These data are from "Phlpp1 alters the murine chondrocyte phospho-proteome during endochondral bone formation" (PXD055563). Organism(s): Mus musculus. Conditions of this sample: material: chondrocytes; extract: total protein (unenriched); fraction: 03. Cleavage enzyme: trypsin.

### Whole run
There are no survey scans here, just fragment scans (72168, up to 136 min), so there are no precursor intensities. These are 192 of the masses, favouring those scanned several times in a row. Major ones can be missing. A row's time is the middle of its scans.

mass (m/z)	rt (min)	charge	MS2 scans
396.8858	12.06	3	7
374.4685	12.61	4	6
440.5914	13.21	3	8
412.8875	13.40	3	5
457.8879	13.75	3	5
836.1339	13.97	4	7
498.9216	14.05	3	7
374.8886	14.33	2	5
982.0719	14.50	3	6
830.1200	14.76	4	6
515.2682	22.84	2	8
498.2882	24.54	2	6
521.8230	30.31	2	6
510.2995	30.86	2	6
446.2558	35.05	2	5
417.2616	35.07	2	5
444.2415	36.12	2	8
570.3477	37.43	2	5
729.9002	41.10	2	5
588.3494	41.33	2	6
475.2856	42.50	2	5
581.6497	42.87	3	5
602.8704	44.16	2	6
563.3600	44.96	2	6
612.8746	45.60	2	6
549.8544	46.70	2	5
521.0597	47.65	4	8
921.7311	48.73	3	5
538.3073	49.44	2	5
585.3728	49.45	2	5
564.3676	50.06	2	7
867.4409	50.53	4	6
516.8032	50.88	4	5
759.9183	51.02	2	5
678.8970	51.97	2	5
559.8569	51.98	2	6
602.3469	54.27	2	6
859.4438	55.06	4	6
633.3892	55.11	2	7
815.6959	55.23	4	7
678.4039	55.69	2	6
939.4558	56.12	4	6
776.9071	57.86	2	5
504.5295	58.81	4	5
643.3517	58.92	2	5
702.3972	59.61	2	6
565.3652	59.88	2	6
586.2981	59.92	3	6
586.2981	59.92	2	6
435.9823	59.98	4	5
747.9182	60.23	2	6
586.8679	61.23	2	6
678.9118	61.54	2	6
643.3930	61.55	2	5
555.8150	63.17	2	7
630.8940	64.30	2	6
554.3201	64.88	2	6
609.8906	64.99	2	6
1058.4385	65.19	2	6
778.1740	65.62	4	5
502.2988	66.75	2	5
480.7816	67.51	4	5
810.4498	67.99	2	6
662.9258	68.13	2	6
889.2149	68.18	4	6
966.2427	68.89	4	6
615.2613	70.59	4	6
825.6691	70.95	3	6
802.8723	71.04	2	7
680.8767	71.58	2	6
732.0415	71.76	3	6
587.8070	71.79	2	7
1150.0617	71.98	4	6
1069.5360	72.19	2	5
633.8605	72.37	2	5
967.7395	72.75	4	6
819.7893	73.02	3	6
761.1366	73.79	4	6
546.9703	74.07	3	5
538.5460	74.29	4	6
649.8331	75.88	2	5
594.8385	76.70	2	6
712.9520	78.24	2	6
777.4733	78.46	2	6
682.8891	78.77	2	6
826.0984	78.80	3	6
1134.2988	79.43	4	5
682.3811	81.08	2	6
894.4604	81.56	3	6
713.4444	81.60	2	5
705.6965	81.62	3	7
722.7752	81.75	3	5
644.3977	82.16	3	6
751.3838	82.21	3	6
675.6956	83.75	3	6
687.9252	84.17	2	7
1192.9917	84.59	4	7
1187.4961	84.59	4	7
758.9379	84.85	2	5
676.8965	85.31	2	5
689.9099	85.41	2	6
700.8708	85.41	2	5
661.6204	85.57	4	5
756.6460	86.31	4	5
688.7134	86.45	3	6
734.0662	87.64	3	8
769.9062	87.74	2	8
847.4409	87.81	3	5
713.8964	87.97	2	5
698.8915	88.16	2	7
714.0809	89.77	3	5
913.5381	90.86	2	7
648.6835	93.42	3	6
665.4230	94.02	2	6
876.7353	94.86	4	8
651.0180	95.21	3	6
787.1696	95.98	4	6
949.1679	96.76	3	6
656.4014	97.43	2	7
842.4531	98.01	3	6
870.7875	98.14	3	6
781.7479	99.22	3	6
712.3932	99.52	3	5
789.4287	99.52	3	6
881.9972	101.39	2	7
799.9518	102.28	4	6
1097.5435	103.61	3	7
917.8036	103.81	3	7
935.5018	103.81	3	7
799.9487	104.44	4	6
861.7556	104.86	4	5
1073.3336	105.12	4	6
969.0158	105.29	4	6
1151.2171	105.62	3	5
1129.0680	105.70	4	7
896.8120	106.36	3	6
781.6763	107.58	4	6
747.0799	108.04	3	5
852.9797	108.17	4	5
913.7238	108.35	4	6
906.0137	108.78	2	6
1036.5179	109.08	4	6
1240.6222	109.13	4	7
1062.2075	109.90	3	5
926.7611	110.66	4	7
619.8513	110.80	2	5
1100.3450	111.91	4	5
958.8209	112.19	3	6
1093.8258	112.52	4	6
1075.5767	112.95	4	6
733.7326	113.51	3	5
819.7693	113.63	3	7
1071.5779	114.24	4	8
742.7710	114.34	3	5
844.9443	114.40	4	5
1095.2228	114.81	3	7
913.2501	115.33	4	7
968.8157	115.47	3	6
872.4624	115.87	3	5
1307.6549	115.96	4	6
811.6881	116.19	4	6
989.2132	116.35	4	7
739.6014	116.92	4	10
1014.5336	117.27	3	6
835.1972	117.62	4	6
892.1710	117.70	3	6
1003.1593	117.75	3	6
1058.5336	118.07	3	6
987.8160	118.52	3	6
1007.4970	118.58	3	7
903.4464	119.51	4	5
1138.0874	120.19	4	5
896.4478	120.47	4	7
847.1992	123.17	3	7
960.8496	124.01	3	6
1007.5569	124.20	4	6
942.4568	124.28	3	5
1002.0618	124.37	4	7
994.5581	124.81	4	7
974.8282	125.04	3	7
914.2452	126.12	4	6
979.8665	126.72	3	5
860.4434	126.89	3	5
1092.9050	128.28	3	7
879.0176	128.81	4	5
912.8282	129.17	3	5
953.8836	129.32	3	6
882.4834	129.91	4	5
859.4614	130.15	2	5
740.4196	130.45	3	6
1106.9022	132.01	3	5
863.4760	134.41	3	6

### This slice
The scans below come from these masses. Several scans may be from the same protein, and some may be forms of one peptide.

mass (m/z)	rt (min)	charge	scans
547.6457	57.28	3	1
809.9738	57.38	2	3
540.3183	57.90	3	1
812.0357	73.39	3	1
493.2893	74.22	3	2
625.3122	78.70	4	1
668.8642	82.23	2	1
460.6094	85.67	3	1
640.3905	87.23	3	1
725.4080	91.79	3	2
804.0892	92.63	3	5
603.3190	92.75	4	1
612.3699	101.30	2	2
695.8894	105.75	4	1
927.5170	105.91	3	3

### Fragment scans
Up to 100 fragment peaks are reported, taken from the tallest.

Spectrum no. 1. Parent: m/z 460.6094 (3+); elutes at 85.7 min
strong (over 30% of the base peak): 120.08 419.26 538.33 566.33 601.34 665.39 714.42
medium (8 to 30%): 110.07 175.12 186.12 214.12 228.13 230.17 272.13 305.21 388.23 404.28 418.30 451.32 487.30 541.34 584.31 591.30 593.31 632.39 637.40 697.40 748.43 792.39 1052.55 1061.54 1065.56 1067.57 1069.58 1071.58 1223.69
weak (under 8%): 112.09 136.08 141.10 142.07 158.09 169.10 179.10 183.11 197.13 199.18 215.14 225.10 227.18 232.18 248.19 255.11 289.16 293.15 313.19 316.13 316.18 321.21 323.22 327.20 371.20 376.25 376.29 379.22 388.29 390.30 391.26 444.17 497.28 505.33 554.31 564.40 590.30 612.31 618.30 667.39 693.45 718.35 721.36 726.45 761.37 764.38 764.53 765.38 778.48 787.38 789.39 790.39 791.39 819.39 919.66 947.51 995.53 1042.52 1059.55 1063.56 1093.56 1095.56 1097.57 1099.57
Ion assignments: y1 at 175.12, y2 at 289.16, y3 at 388.23, y4 at 487.30, y5 at 601.34, y6 at 714.42, b1 at 419.26, b2 at 566.33, b3 at 665.39, b4 at 778.48, y1-17 at 158.09, y2-17 at 272.13, y3-17 at 371.20, y5-17 at 584.31, y6-17 at 697.40, a1 at 391.26, a2 at 538.33, a3 at 637.40, int NV-28 at 186.12, int NV at 214.12, int IN at 228.13, int NVV at 313.19, int VIN at 327.20, immonium R-17 at 112.09, immonium F at 120.08, intact tag at 305.21
Possible identities:
1. [+304.2071]-NFVINVVNR isolated at M+1	0.99
From: Collagen alpha-2(VI) chain (Col6a2, Q02788)

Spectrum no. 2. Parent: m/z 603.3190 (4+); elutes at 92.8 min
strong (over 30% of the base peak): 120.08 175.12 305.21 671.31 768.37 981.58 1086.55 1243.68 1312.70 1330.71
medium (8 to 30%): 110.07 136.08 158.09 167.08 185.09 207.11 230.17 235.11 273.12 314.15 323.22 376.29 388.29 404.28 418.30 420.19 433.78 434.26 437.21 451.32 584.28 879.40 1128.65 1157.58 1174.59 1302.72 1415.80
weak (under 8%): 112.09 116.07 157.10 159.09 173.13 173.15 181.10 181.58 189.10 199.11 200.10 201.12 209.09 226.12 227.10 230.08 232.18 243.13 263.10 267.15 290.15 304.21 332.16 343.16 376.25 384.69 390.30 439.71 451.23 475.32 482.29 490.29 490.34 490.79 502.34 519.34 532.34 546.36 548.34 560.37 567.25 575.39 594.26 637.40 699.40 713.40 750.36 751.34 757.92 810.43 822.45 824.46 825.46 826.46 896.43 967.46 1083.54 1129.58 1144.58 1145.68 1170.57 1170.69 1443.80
Ion assignments: y1 at 175.12, y2 at 290.15, y3 at 437.21, y4 at 584.28, y5 at 671.31, y6 at 768.37, y6^2+ at 384.69, y7 at 896.43, y8 at 967.46, b1 at 434.26, b2^2+ at 433.78, b3 at 981.58, b4 at 1128.65, b5 at 1243.68, b6 at 1330.71, b7 at 1443.80, b8^2+ at 757.92, y1-17 at 158.09, y2-17 at 273.12, y3-17 at 420.19, y4-17 at 567.25, y6-18 at 750.36, y6-17 at 751.34, y7-17 at 879.40, y7-18^2+ at 439.71, b3-18^2+ at 482.29, b6-18 at 1312.70, b7-18^2+ at 713.40, a6 at 1302.72, a7 at 1415.80, int PS-28 at 157.10, int PS-18 at 167.08, int SL-28 at 173.13, int PS at 185.09, int AQ at 200.10, int SL at 201.12, int SF-28 at 207.11, int QP at 226.12, int SF at 235.11, int DF at 263.10, int PSF-18 at 314.15, int PSF at 332.16, int K[+304.2071]D at 548.34, int PSFFD at 594.26, int K[+304.2071]DFD at 810.43, immonium R-17 at 112.09, immonium F at 120.08, intact tag at 305.21
Possible identities:
1. [+304.2071]-EK[+304.2071]DFDSLAQPSFFDR	0.99
From: Collagen alpha-2(VI) chain (Col6a2, Q02788)

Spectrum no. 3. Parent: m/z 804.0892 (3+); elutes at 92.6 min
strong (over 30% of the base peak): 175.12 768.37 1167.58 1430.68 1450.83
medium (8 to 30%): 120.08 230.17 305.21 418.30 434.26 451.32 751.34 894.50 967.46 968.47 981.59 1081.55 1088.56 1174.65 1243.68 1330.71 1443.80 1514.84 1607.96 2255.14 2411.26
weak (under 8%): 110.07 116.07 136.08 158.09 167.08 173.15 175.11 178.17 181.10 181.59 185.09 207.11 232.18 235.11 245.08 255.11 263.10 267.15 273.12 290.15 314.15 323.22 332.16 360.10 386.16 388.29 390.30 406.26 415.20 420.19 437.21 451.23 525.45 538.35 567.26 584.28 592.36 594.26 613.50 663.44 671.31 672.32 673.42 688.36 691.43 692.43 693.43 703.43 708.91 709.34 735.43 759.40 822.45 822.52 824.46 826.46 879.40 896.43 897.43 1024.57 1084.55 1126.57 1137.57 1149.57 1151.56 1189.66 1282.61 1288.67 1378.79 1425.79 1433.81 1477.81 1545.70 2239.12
The same neutral mass as scan 2, at another charge and at about the same time. Recurring here: scan 2's y1, y2, y3, y4, y5, y6, y7 and y8.
Ion assignments: y1 at 175.12, y2 at 290.15, y3 at 437.21, y4 at 584.28, y5 at 671.31, y6 at 768.37, y7 at 896.43, y8 at 967.46, y10 at 1167.58, y11 at 1282.61, b1 at 434.26, b3 at 981.59, b5 at 1243.68, b6 at 1330.71, b7 at 1443.80, b8 at 1514.84, y1-17 at 158.09, y2-17 at 273.12, y3-17 at 420.19, y4-17 at 567.26, y6-17 at 751.34, y7-17 at 879.40, y10-18 at 1149.57, b7-18 at 1425.79, a1 at 406.26, int PSF-18 at 314.15, int PSF at 332.16, int PSFFD at 594.26, immonium F at 120.08, intact tag at 305.21
Possible identities:
1. [+304.2071]-EK[+304.2071]DFDSLAQPSFFDR	0.99
From: Collagen alpha-2(VI) chain (Col6a2, Q02788)

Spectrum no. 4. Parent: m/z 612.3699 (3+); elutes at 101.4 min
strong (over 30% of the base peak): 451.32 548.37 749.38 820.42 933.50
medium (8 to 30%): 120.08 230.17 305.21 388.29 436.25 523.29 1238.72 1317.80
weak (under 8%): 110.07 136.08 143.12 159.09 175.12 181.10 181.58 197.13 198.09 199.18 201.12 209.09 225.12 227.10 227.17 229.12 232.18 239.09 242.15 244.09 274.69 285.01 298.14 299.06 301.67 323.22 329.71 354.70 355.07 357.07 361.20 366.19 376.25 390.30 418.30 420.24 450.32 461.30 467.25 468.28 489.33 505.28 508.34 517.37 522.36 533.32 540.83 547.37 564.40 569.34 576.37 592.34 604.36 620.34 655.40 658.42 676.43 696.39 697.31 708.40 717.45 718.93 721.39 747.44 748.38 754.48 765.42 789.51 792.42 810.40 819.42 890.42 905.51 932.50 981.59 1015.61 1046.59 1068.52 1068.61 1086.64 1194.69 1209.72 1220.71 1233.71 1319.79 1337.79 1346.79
Ion assignments: y1 at 451.32, y2 at 548.37, y2^2+ at 274.69, y3 at 676.43, y4 at 789.51, y6^2+ at 508.34, b1 at 436.25, b2 at 523.29, b3 at 620.34, b4 at 749.38, b5 at 820.42, b6 at 933.50, b7 at 1046.59, y3-18 at 658.42, b2-18 at 505.28, a3 at 592.34, a4 at 721.39, a5 at 792.42, a6 at 905.51, int LI-28 at 199.18, int PE-18 at 209.09, int PE at 227.10, int LI at 227.17, int LQ at 242.15, int PEA at 298.14, intact tag at 305.21
Possible identities:
1. [+304.2071]-MSPEALILQPK[+304.2071]	0.99
From: TBC1 domain family member 22A (Tbc1d22a, Q8R5A6)

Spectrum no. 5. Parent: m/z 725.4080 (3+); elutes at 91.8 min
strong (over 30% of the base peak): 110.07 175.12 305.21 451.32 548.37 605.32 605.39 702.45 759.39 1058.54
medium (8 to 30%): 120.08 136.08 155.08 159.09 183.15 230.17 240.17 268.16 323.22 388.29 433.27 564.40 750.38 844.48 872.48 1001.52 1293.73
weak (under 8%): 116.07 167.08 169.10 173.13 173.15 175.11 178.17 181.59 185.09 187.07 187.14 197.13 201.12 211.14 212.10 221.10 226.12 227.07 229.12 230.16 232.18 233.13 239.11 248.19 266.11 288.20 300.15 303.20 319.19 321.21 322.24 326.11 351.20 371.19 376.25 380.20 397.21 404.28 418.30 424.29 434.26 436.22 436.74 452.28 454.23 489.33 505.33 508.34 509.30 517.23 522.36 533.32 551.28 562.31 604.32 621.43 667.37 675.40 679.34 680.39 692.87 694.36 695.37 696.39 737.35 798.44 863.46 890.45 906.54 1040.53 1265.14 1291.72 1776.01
Ion assignments: y1 at 451.32, y2 at 548.37, y3 at 605.39, y3^2+ at 303.20, y4 at 702.45, y6 at 906.54, y14^3+ at 562.31, b1 at 433.27, b3 at 605.32, b5 at 759.39, b6 at 872.48, b7 at 1001.52, b8 at 1058.54, b8-18 at 1040.53, a6 at 844.48, int PG at 155.08, int PI-28 at 183.15, int EG at 187.07, int PI at 211.14, int PGI at 268.16, int GIE at 300.15, int PGIE at 397.21, int PGIEG at 454.23, int PGIEGP at 551.28, immonium F at 120.08, intact tag at 305.21
Possible identities:
1. [+304.2071]-QGDPGIEGPIGFPGPK[+304.2071]	0.99
From: Collagen alpha-2(VI) chain (Col6a2, Q02788)

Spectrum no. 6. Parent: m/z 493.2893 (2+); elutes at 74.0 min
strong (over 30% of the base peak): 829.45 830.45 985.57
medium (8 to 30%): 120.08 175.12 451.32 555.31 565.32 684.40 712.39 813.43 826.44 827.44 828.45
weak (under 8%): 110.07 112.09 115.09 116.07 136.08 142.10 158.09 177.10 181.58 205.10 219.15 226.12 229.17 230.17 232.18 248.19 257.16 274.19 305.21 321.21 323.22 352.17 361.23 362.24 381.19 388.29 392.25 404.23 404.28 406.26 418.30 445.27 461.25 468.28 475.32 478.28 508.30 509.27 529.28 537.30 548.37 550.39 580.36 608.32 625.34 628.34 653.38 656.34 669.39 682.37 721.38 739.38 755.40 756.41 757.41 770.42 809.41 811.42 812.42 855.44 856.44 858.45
Ion assignments: nothing assigned
Possible identities: unknown

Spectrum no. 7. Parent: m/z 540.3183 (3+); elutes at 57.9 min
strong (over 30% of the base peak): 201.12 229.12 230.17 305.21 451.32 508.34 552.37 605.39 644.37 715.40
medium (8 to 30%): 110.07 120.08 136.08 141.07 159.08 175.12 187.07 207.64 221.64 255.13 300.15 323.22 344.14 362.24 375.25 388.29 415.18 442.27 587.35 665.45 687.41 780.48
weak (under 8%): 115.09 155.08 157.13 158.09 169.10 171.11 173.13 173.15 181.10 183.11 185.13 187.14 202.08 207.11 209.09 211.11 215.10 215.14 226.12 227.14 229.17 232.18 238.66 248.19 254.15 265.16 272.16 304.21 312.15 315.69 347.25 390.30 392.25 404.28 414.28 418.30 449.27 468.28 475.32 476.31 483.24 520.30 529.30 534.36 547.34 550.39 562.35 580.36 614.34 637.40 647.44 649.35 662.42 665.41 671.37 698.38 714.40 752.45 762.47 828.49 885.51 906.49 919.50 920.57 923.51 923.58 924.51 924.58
Ion assignments: y1 at 451.32, y2 at 508.34, y3 at 605.39, b1 at 362.24, b3 at 587.35, b4 at 644.37, b5 at 715.40, b6 at 828.49, b7 at 885.51, b5-17 at 698.38, a5 at 687.41, int LGE at 300.15, intact tag at 305.21
Possible identities:
1. [+304.2071]-GPQGALGEPGK[+304.2071]	0.99
From: Collagen alpha-2(VI) chain (Col6a2, Q02788)

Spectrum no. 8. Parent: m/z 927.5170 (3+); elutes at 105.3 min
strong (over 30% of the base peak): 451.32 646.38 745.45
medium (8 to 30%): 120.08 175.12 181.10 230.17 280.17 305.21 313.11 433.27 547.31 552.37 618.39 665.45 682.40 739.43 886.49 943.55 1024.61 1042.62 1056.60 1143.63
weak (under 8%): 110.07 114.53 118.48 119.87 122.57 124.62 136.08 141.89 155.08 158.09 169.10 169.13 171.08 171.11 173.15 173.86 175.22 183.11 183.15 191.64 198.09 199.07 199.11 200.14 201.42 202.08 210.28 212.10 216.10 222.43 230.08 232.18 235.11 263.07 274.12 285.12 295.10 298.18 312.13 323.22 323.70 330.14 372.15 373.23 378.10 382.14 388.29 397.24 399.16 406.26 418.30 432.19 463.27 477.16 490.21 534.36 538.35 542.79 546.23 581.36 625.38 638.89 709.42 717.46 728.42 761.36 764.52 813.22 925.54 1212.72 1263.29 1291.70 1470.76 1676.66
Ion assignments: y1 at 451.32, y2 at 552.37, y3 at 665.45, y4 at 764.52, b1 at 433.27, b2 at 547.31, b3 at 646.38, b4 at 745.45, b6 at 943.55, b7 at 1042.62, b9 at 1212.72, y2-18 at 534.36, y9-64 at 1291.70, b4-17 at 728.42, b6-18 at 925.54, b7-18 at 1024.61, a3 at 618.39, a4 at 717.46, int VA at 171.11, int PT-18 at 181.10, int PT at 199.11, int GGD at 230.08, int DM[+15.9949] at 263.07, int VPT-18 at 280.17, int VPT at 298.18, int DM[+15.9949]D at 378.10, int VVPT at 397.24, int DVDM[+15.9949] at 477.16, intact tag at 305.21
Possible identities:
1. [+304.2071]-QNVVPTVVAVGGDVDM[+15.9949]DVLTK[+304.2071]	0.99
From: Collagen alpha-2(VI) chain (Col6a2, Q02788)

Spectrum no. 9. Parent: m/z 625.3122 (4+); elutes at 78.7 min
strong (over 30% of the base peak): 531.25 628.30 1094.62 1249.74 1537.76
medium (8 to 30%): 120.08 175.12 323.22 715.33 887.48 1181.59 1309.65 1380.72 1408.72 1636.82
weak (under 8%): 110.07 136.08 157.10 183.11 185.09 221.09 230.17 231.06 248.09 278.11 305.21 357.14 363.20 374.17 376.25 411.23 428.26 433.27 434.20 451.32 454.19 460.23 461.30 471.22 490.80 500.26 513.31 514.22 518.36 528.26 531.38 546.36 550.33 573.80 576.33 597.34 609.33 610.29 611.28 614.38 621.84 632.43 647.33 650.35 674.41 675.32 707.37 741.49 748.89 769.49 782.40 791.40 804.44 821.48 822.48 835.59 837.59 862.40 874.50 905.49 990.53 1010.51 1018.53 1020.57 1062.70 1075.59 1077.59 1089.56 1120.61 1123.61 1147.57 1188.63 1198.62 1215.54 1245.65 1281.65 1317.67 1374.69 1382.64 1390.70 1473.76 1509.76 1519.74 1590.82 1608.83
Ion assignments: y1 at 175.12, y4 at 434.20, y5 at 531.25, y6 at 628.30, y7 at 715.33, y8 at 862.40, b8 at 1181.59, b9 at 1309.65, b10 at 1408.72, b11 at 1537.76, b12 at 1636.82, y5-17 at 514.22, y6-18 at 610.29, y6-17 at 611.28, b10-18 at 1390.70, b11-18 at 1519.74, a9 at 1281.65, a10 at 1380.72, a11 at 1509.76, a12 at 1608.83, int PGSD at 357.14, int PPGSD at 454.19, immonium H at 110.07, immonium F at 120.08, immonium Y at 136.08, intact tag at 305.21
Possible identities:
1. [+304.2071]-YGGLHFSDQVEVFSPPGSDR	0.99
From: Collagen alpha-2(VI) chain (Col6a2, Q02788)

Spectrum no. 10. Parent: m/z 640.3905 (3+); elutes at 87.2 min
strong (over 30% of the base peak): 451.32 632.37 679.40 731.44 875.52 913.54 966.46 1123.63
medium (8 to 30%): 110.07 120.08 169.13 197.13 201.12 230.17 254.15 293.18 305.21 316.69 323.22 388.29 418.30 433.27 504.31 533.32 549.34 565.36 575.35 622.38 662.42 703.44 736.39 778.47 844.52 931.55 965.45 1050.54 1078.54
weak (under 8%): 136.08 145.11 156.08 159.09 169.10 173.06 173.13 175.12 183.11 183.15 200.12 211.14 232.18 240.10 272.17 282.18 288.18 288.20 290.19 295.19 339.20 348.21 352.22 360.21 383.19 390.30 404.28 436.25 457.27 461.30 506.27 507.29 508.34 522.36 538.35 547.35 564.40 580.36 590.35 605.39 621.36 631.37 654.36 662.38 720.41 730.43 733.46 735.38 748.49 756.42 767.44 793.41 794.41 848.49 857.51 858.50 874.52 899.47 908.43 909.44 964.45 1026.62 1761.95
Ion assignments: y1 at 451.32, y2 at 565.36, y3 at 622.38, y4 at 679.40, y5 at 778.47, y6 at 875.52, b1 at 433.27, b2 at 504.31, b3 at 575.35, b4 at 632.37, b5 at 731.44, b6 at 844.52, b7 at 931.55, y4-17 at 662.38, y6-17 at 858.50, b7-18 at 913.54, b8-18 at 1026.62, a3 at 547.35, a5 at 703.44, int PV-28 at 169.13, int IS-28 at 173.13, int IS-18 at 183.11, int LP-28 at 183.15, int PV at 197.13, int IS at 201.12, int LP at 211.14, intact tag at 305.21
Possible identities:
1. [+304.2071]-QAAGVISLPVGGNK[+304.2071]	0.99
From: RNA-binding protein 15 (Rbm15, Q0VBL3)

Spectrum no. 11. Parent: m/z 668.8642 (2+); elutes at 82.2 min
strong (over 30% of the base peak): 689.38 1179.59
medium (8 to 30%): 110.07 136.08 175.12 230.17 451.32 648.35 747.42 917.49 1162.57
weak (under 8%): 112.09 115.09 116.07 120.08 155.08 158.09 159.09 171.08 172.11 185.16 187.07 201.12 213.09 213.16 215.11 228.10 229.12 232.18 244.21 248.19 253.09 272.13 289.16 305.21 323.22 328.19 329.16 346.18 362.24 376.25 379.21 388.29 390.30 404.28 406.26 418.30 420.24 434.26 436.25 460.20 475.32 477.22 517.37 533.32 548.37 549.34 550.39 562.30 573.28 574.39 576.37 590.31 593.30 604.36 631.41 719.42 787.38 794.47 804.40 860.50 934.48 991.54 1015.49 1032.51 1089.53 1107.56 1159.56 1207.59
Ion assignments: y1 at 175.12, y3 at 289.16, y4 at 346.18, y5 at 477.22, y6 at 590.31, y7 at 689.38, y8 at 804.40, y9 at 917.49, b1 at 420.24, b2 at 533.32, b3 at 648.35, b4 at 747.42, b5 at 860.50, b6 at 991.54, y1-17 at 158.09, y2-17 at 215.11, y3-17 at 272.13, y4-17 at 329.16, y5-17 at 460.20, y6-17 at 573.28, y8-17 at 787.38, a4 at 719.42, int IDV at 328.19, immonium R-17 at 112.09, intact tag at 305.21
Possible identities:
1. [+304.2071]-DIDVIMGGGR	0.99
From: Alkaline phosphatase, tissue-nonspecific isozyme (Alpl, P09242)

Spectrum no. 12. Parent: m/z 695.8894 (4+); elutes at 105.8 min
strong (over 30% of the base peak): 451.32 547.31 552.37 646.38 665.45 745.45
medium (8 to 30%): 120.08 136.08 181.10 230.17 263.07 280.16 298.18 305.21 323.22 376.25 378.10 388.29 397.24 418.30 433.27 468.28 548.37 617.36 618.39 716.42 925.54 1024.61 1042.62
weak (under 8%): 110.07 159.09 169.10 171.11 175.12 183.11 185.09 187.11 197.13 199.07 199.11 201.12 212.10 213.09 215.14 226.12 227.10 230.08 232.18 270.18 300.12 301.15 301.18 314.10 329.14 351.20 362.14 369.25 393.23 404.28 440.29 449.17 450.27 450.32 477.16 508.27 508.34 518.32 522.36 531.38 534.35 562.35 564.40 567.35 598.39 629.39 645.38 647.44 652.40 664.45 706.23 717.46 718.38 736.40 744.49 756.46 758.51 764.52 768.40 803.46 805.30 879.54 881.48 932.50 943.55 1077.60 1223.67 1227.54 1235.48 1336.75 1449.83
Same neutral mass as scan 8, at another charge and at about the same time. Recurring here: that scan's b3, b4, b6, b7, y1, y2, y3 and y4.
Ion assignments: y1 at 451.32, y2 at 552.37, y3 at 665.45, y4 at 764.52, y5 at 879.54, b1 at 433.27, b2 at 547.31, b3 at 646.38, b4 at 745.45, b6 at 943.55, b7 at 1042.62, y2-18 at 534.35, y3-18 at 647.44, y7-64 at 1077.60, b6-18 at 925.54, b7-18 at 1024.61, a3 at 618.39, a4 at 717.46, int VA at 171.11, int PT-18 at 181.10, int TV-18 at 183.11, int VP at 197.13, int PT at 199.11, int TV at 201.12, int LT at 215.14, int GGD at 230.08, int DM[+15.9949] at 263.07, int VVA at 270.18, int VPT-18 at 280.16, int VPT at 298.18, int VGGD at 329.14, int VDM[+15.9949] at 362.14, int VVAV at 369.25, int DM[+15.9949]D at 378.10, int VVPT at 397.24, int PTVVA at 468.28, int DVDM[+15.9949] at 477.16, int PTVVAV at 567.35, intact tag at 305.21
Possible identities:
1. [+304.2071]-QNVVPTVVAVGGDVDM[+15.9949]DVLTK[+304.2071]	0.99
From: Collagen alpha-2(VI) chain (Col6a2, Q02788)

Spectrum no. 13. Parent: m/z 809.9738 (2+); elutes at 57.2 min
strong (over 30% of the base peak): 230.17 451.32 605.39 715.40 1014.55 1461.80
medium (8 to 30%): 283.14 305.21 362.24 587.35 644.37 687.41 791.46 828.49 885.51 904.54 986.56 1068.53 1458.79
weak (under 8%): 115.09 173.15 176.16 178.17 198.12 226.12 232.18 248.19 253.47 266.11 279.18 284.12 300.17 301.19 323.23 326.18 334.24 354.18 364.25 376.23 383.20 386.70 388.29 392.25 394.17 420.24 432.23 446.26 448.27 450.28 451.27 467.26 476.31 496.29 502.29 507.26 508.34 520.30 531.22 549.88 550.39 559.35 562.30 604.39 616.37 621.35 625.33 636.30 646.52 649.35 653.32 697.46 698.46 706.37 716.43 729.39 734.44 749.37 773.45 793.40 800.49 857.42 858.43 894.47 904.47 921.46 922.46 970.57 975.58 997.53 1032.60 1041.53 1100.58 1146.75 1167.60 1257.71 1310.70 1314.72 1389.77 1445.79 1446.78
Same neutral mass as scan 7, in a different charge state. Shared peaks include that scan's b3, b4, b5, b6, b7, y1, y2 and y3.
Ion assignments: y1 at 451.32, y2 at 508.34, y3 at 605.39, y4 at 734.44, y5 at 791.46, y6 at 904.54, y7 at 975.58, y8 at 1032.60, y10 at 1257.71, b1 at 362.24, b3 at 587.35, b4 at 644.37, b5 at 715.40, b6 at 828.49, b7 at 885.51, b8 at 1014.55, y4-18 at 716.43, y5-18 at 773.45, b8-17 at 997.53, a1 at 334.24, a3 at 559.35, a4 at 616.37, a5 at 687.41, a6 at 800.49, a8 at 986.56, int PQ-28 at 198.12, int PQ at 226.12, int GEP-18 at 266.11, int PQG at 283.14, int GEP at 284.12, int PQGA at 354.18, int PQGAL at 467.26, intact tag at 305.21
Possible identities:
1. [+304.2071]-GPQGALGEPGK[+304.2071]	0.99
From: Collagen alpha-2(VI) chain (Col6a2, Q02788)

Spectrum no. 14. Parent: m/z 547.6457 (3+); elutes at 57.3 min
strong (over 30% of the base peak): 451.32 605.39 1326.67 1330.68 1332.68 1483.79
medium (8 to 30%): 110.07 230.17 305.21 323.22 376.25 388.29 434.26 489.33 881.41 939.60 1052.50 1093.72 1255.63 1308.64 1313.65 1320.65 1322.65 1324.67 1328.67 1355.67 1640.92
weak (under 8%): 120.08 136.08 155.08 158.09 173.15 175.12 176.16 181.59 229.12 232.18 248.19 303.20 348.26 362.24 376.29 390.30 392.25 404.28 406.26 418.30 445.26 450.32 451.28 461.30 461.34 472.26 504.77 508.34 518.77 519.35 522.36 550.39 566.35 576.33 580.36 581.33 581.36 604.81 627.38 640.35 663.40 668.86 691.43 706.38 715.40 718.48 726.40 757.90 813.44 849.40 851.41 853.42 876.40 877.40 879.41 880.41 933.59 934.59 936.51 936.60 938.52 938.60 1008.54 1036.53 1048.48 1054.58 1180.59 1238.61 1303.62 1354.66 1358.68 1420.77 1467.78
Ion assignments: y1 at 451.32, y2 at 508.34, y3 at 605.39, y3^2+ at 303.20, y5 at 813.44, y8 at 1054.58, y10^2+ at 640.35, b1 at 362.24, b5 at 715.40, b8 at 1036.53, a8 at 1008.54, prec at 1640.92, intact tag at 305.21
Possible identities:
1. [+304.2071]-GPQGALGEPGK[+304.2071] with a sodium ion in place of a proton (+21.982 Da); the site is not settled	0.40
2. other	0.60
From: Collagen alpha-2(VI) chain (Col6a2, Q02788), if the peptide is right

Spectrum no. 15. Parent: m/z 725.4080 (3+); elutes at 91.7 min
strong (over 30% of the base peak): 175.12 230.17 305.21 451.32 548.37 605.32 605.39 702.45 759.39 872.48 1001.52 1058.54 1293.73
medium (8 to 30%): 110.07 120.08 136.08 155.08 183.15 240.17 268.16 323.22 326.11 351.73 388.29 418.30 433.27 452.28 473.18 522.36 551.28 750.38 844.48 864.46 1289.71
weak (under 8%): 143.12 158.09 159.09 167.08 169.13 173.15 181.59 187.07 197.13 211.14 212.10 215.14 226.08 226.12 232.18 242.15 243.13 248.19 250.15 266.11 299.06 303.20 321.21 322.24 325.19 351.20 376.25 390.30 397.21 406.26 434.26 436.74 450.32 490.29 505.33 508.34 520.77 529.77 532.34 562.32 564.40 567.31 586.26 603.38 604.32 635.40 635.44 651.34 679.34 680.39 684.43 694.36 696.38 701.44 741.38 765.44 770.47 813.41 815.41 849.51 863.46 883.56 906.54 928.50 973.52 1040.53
Same precursor as scan 5 and at about the same time. Shared peaks include that scan's b8, y1, y2, y3, y3^2+, y4, y6 and y14^3+.
Ion assignments: y1 at 451.32, y2 at 548.37, y3 at 605.39, y3^2+ at 303.20, y4 at 702.45, y4^2+ at 351.73, y5 at 849.51, y6 at 906.54, y14^3+ at 562.32, b1 at 433.27, b2 at 490.29, b3 at 605.32, b5 at 759.39, b6 at 872.48, b7 at 1001.52, b8 at 1058.54, y4-18 at 684.43, b5-18 at 741.38, b8-18 at 1040.53, a6 at 844.48, a7 at 973.52, int PG at 155.08, int PI-28 at 183.15, int EG at 187.07, int PI at 211.14, int IE-28 at 215.14, int IE at 243.13, int PGI at 268.16, int GPIG at 325.19, int PGIE at 397.21, int PGIEGP at 551.28, immonium F at 120.08, intact tag at 305.21
Possible identities:
1. [+304.2071]-QGDPGIEGPIGFPGPK[+304.2071]	0.99
From: Collagen alpha-2(VI) chain (Col6a2, Q02788)

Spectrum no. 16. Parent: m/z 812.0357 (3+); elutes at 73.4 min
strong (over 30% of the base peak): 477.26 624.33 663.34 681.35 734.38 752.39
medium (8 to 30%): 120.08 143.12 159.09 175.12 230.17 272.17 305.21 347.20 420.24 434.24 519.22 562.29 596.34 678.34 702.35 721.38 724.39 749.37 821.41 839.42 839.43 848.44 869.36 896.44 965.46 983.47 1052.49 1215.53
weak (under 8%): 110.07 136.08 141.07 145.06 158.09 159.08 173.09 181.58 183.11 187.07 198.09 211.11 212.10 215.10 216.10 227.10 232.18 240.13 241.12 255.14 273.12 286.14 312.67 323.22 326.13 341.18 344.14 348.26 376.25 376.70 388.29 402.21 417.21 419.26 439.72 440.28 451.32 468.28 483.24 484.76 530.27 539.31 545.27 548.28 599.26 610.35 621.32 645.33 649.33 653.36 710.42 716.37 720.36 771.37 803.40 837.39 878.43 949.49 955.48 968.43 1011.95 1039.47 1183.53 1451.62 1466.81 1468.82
Ion assignments: nothing assigned
Possible identities: unassigned

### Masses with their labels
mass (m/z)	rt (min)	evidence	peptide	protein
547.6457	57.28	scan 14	[+304.2071]-GPQGALGEPGK[+304.2071] with a sodium ion in place of a proton (+21.982 Da); the site is not settled (only a guess)	Col6a2, if the peptide is right
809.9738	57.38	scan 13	[+304.2071]-GPQGALGEPGK[+304.2071]	Col6a2
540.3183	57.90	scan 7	[+304.2071]-GPQGALGEPGK[+304.2071]	Col6a2
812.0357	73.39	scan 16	unassigned	-
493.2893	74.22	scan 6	unassigned	-
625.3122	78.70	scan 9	[+304.2071]-YGGLHFSDQVEVFSPPGSDR	Col6a2
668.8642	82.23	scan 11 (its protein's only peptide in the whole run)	[+304.2071]-DIDVIMGGGR	Alpl (rests on one peptide)
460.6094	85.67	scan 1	[+304.2071]-NFVINVVNR isolated at M+1	Col6a2
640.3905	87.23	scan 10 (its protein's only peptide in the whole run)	[+304.2071]-QAAGVISLPVGGNK[+304.2071]	Rbm15 (rests on one peptide)
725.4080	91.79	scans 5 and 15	[+304.2071]-QGDPGIEGPIGFPGPK[+304.2071]	Col6a2
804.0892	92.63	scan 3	[+304.2071]-EK[+304.2071]DFDSLAQPSFFDR	Col6a2
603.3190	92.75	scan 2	[+304.2071]-EK[+304.2071]DFDSLAQPSFFDR	Col6a2
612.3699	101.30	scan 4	[+304.2071]-MSPEALILQPK[+304.2071]	Tbc1d22a
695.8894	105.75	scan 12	[+304.2071]-QNVVPTVVAVGGDVDM[+15.9949]DVLTK[+304.2071]	Col6a2
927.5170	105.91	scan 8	[+304.2071]-QNVVPTVVAVGGDVDM[+15.9949]DVLTK[+304.2071]	Col6a2

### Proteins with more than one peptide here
- Scans 1, 2, 3, 5, 7, 8, 9, 12, 13 and 15: 6 peptides of Collagen alpha-2(VI) chain (Col6a2, Q02788). These scans cover residues 111-130, 300-315, 490-500, 651-659, 982-1002 and 1014-1028 of its 1034 residues. Scan 14 may belong here too.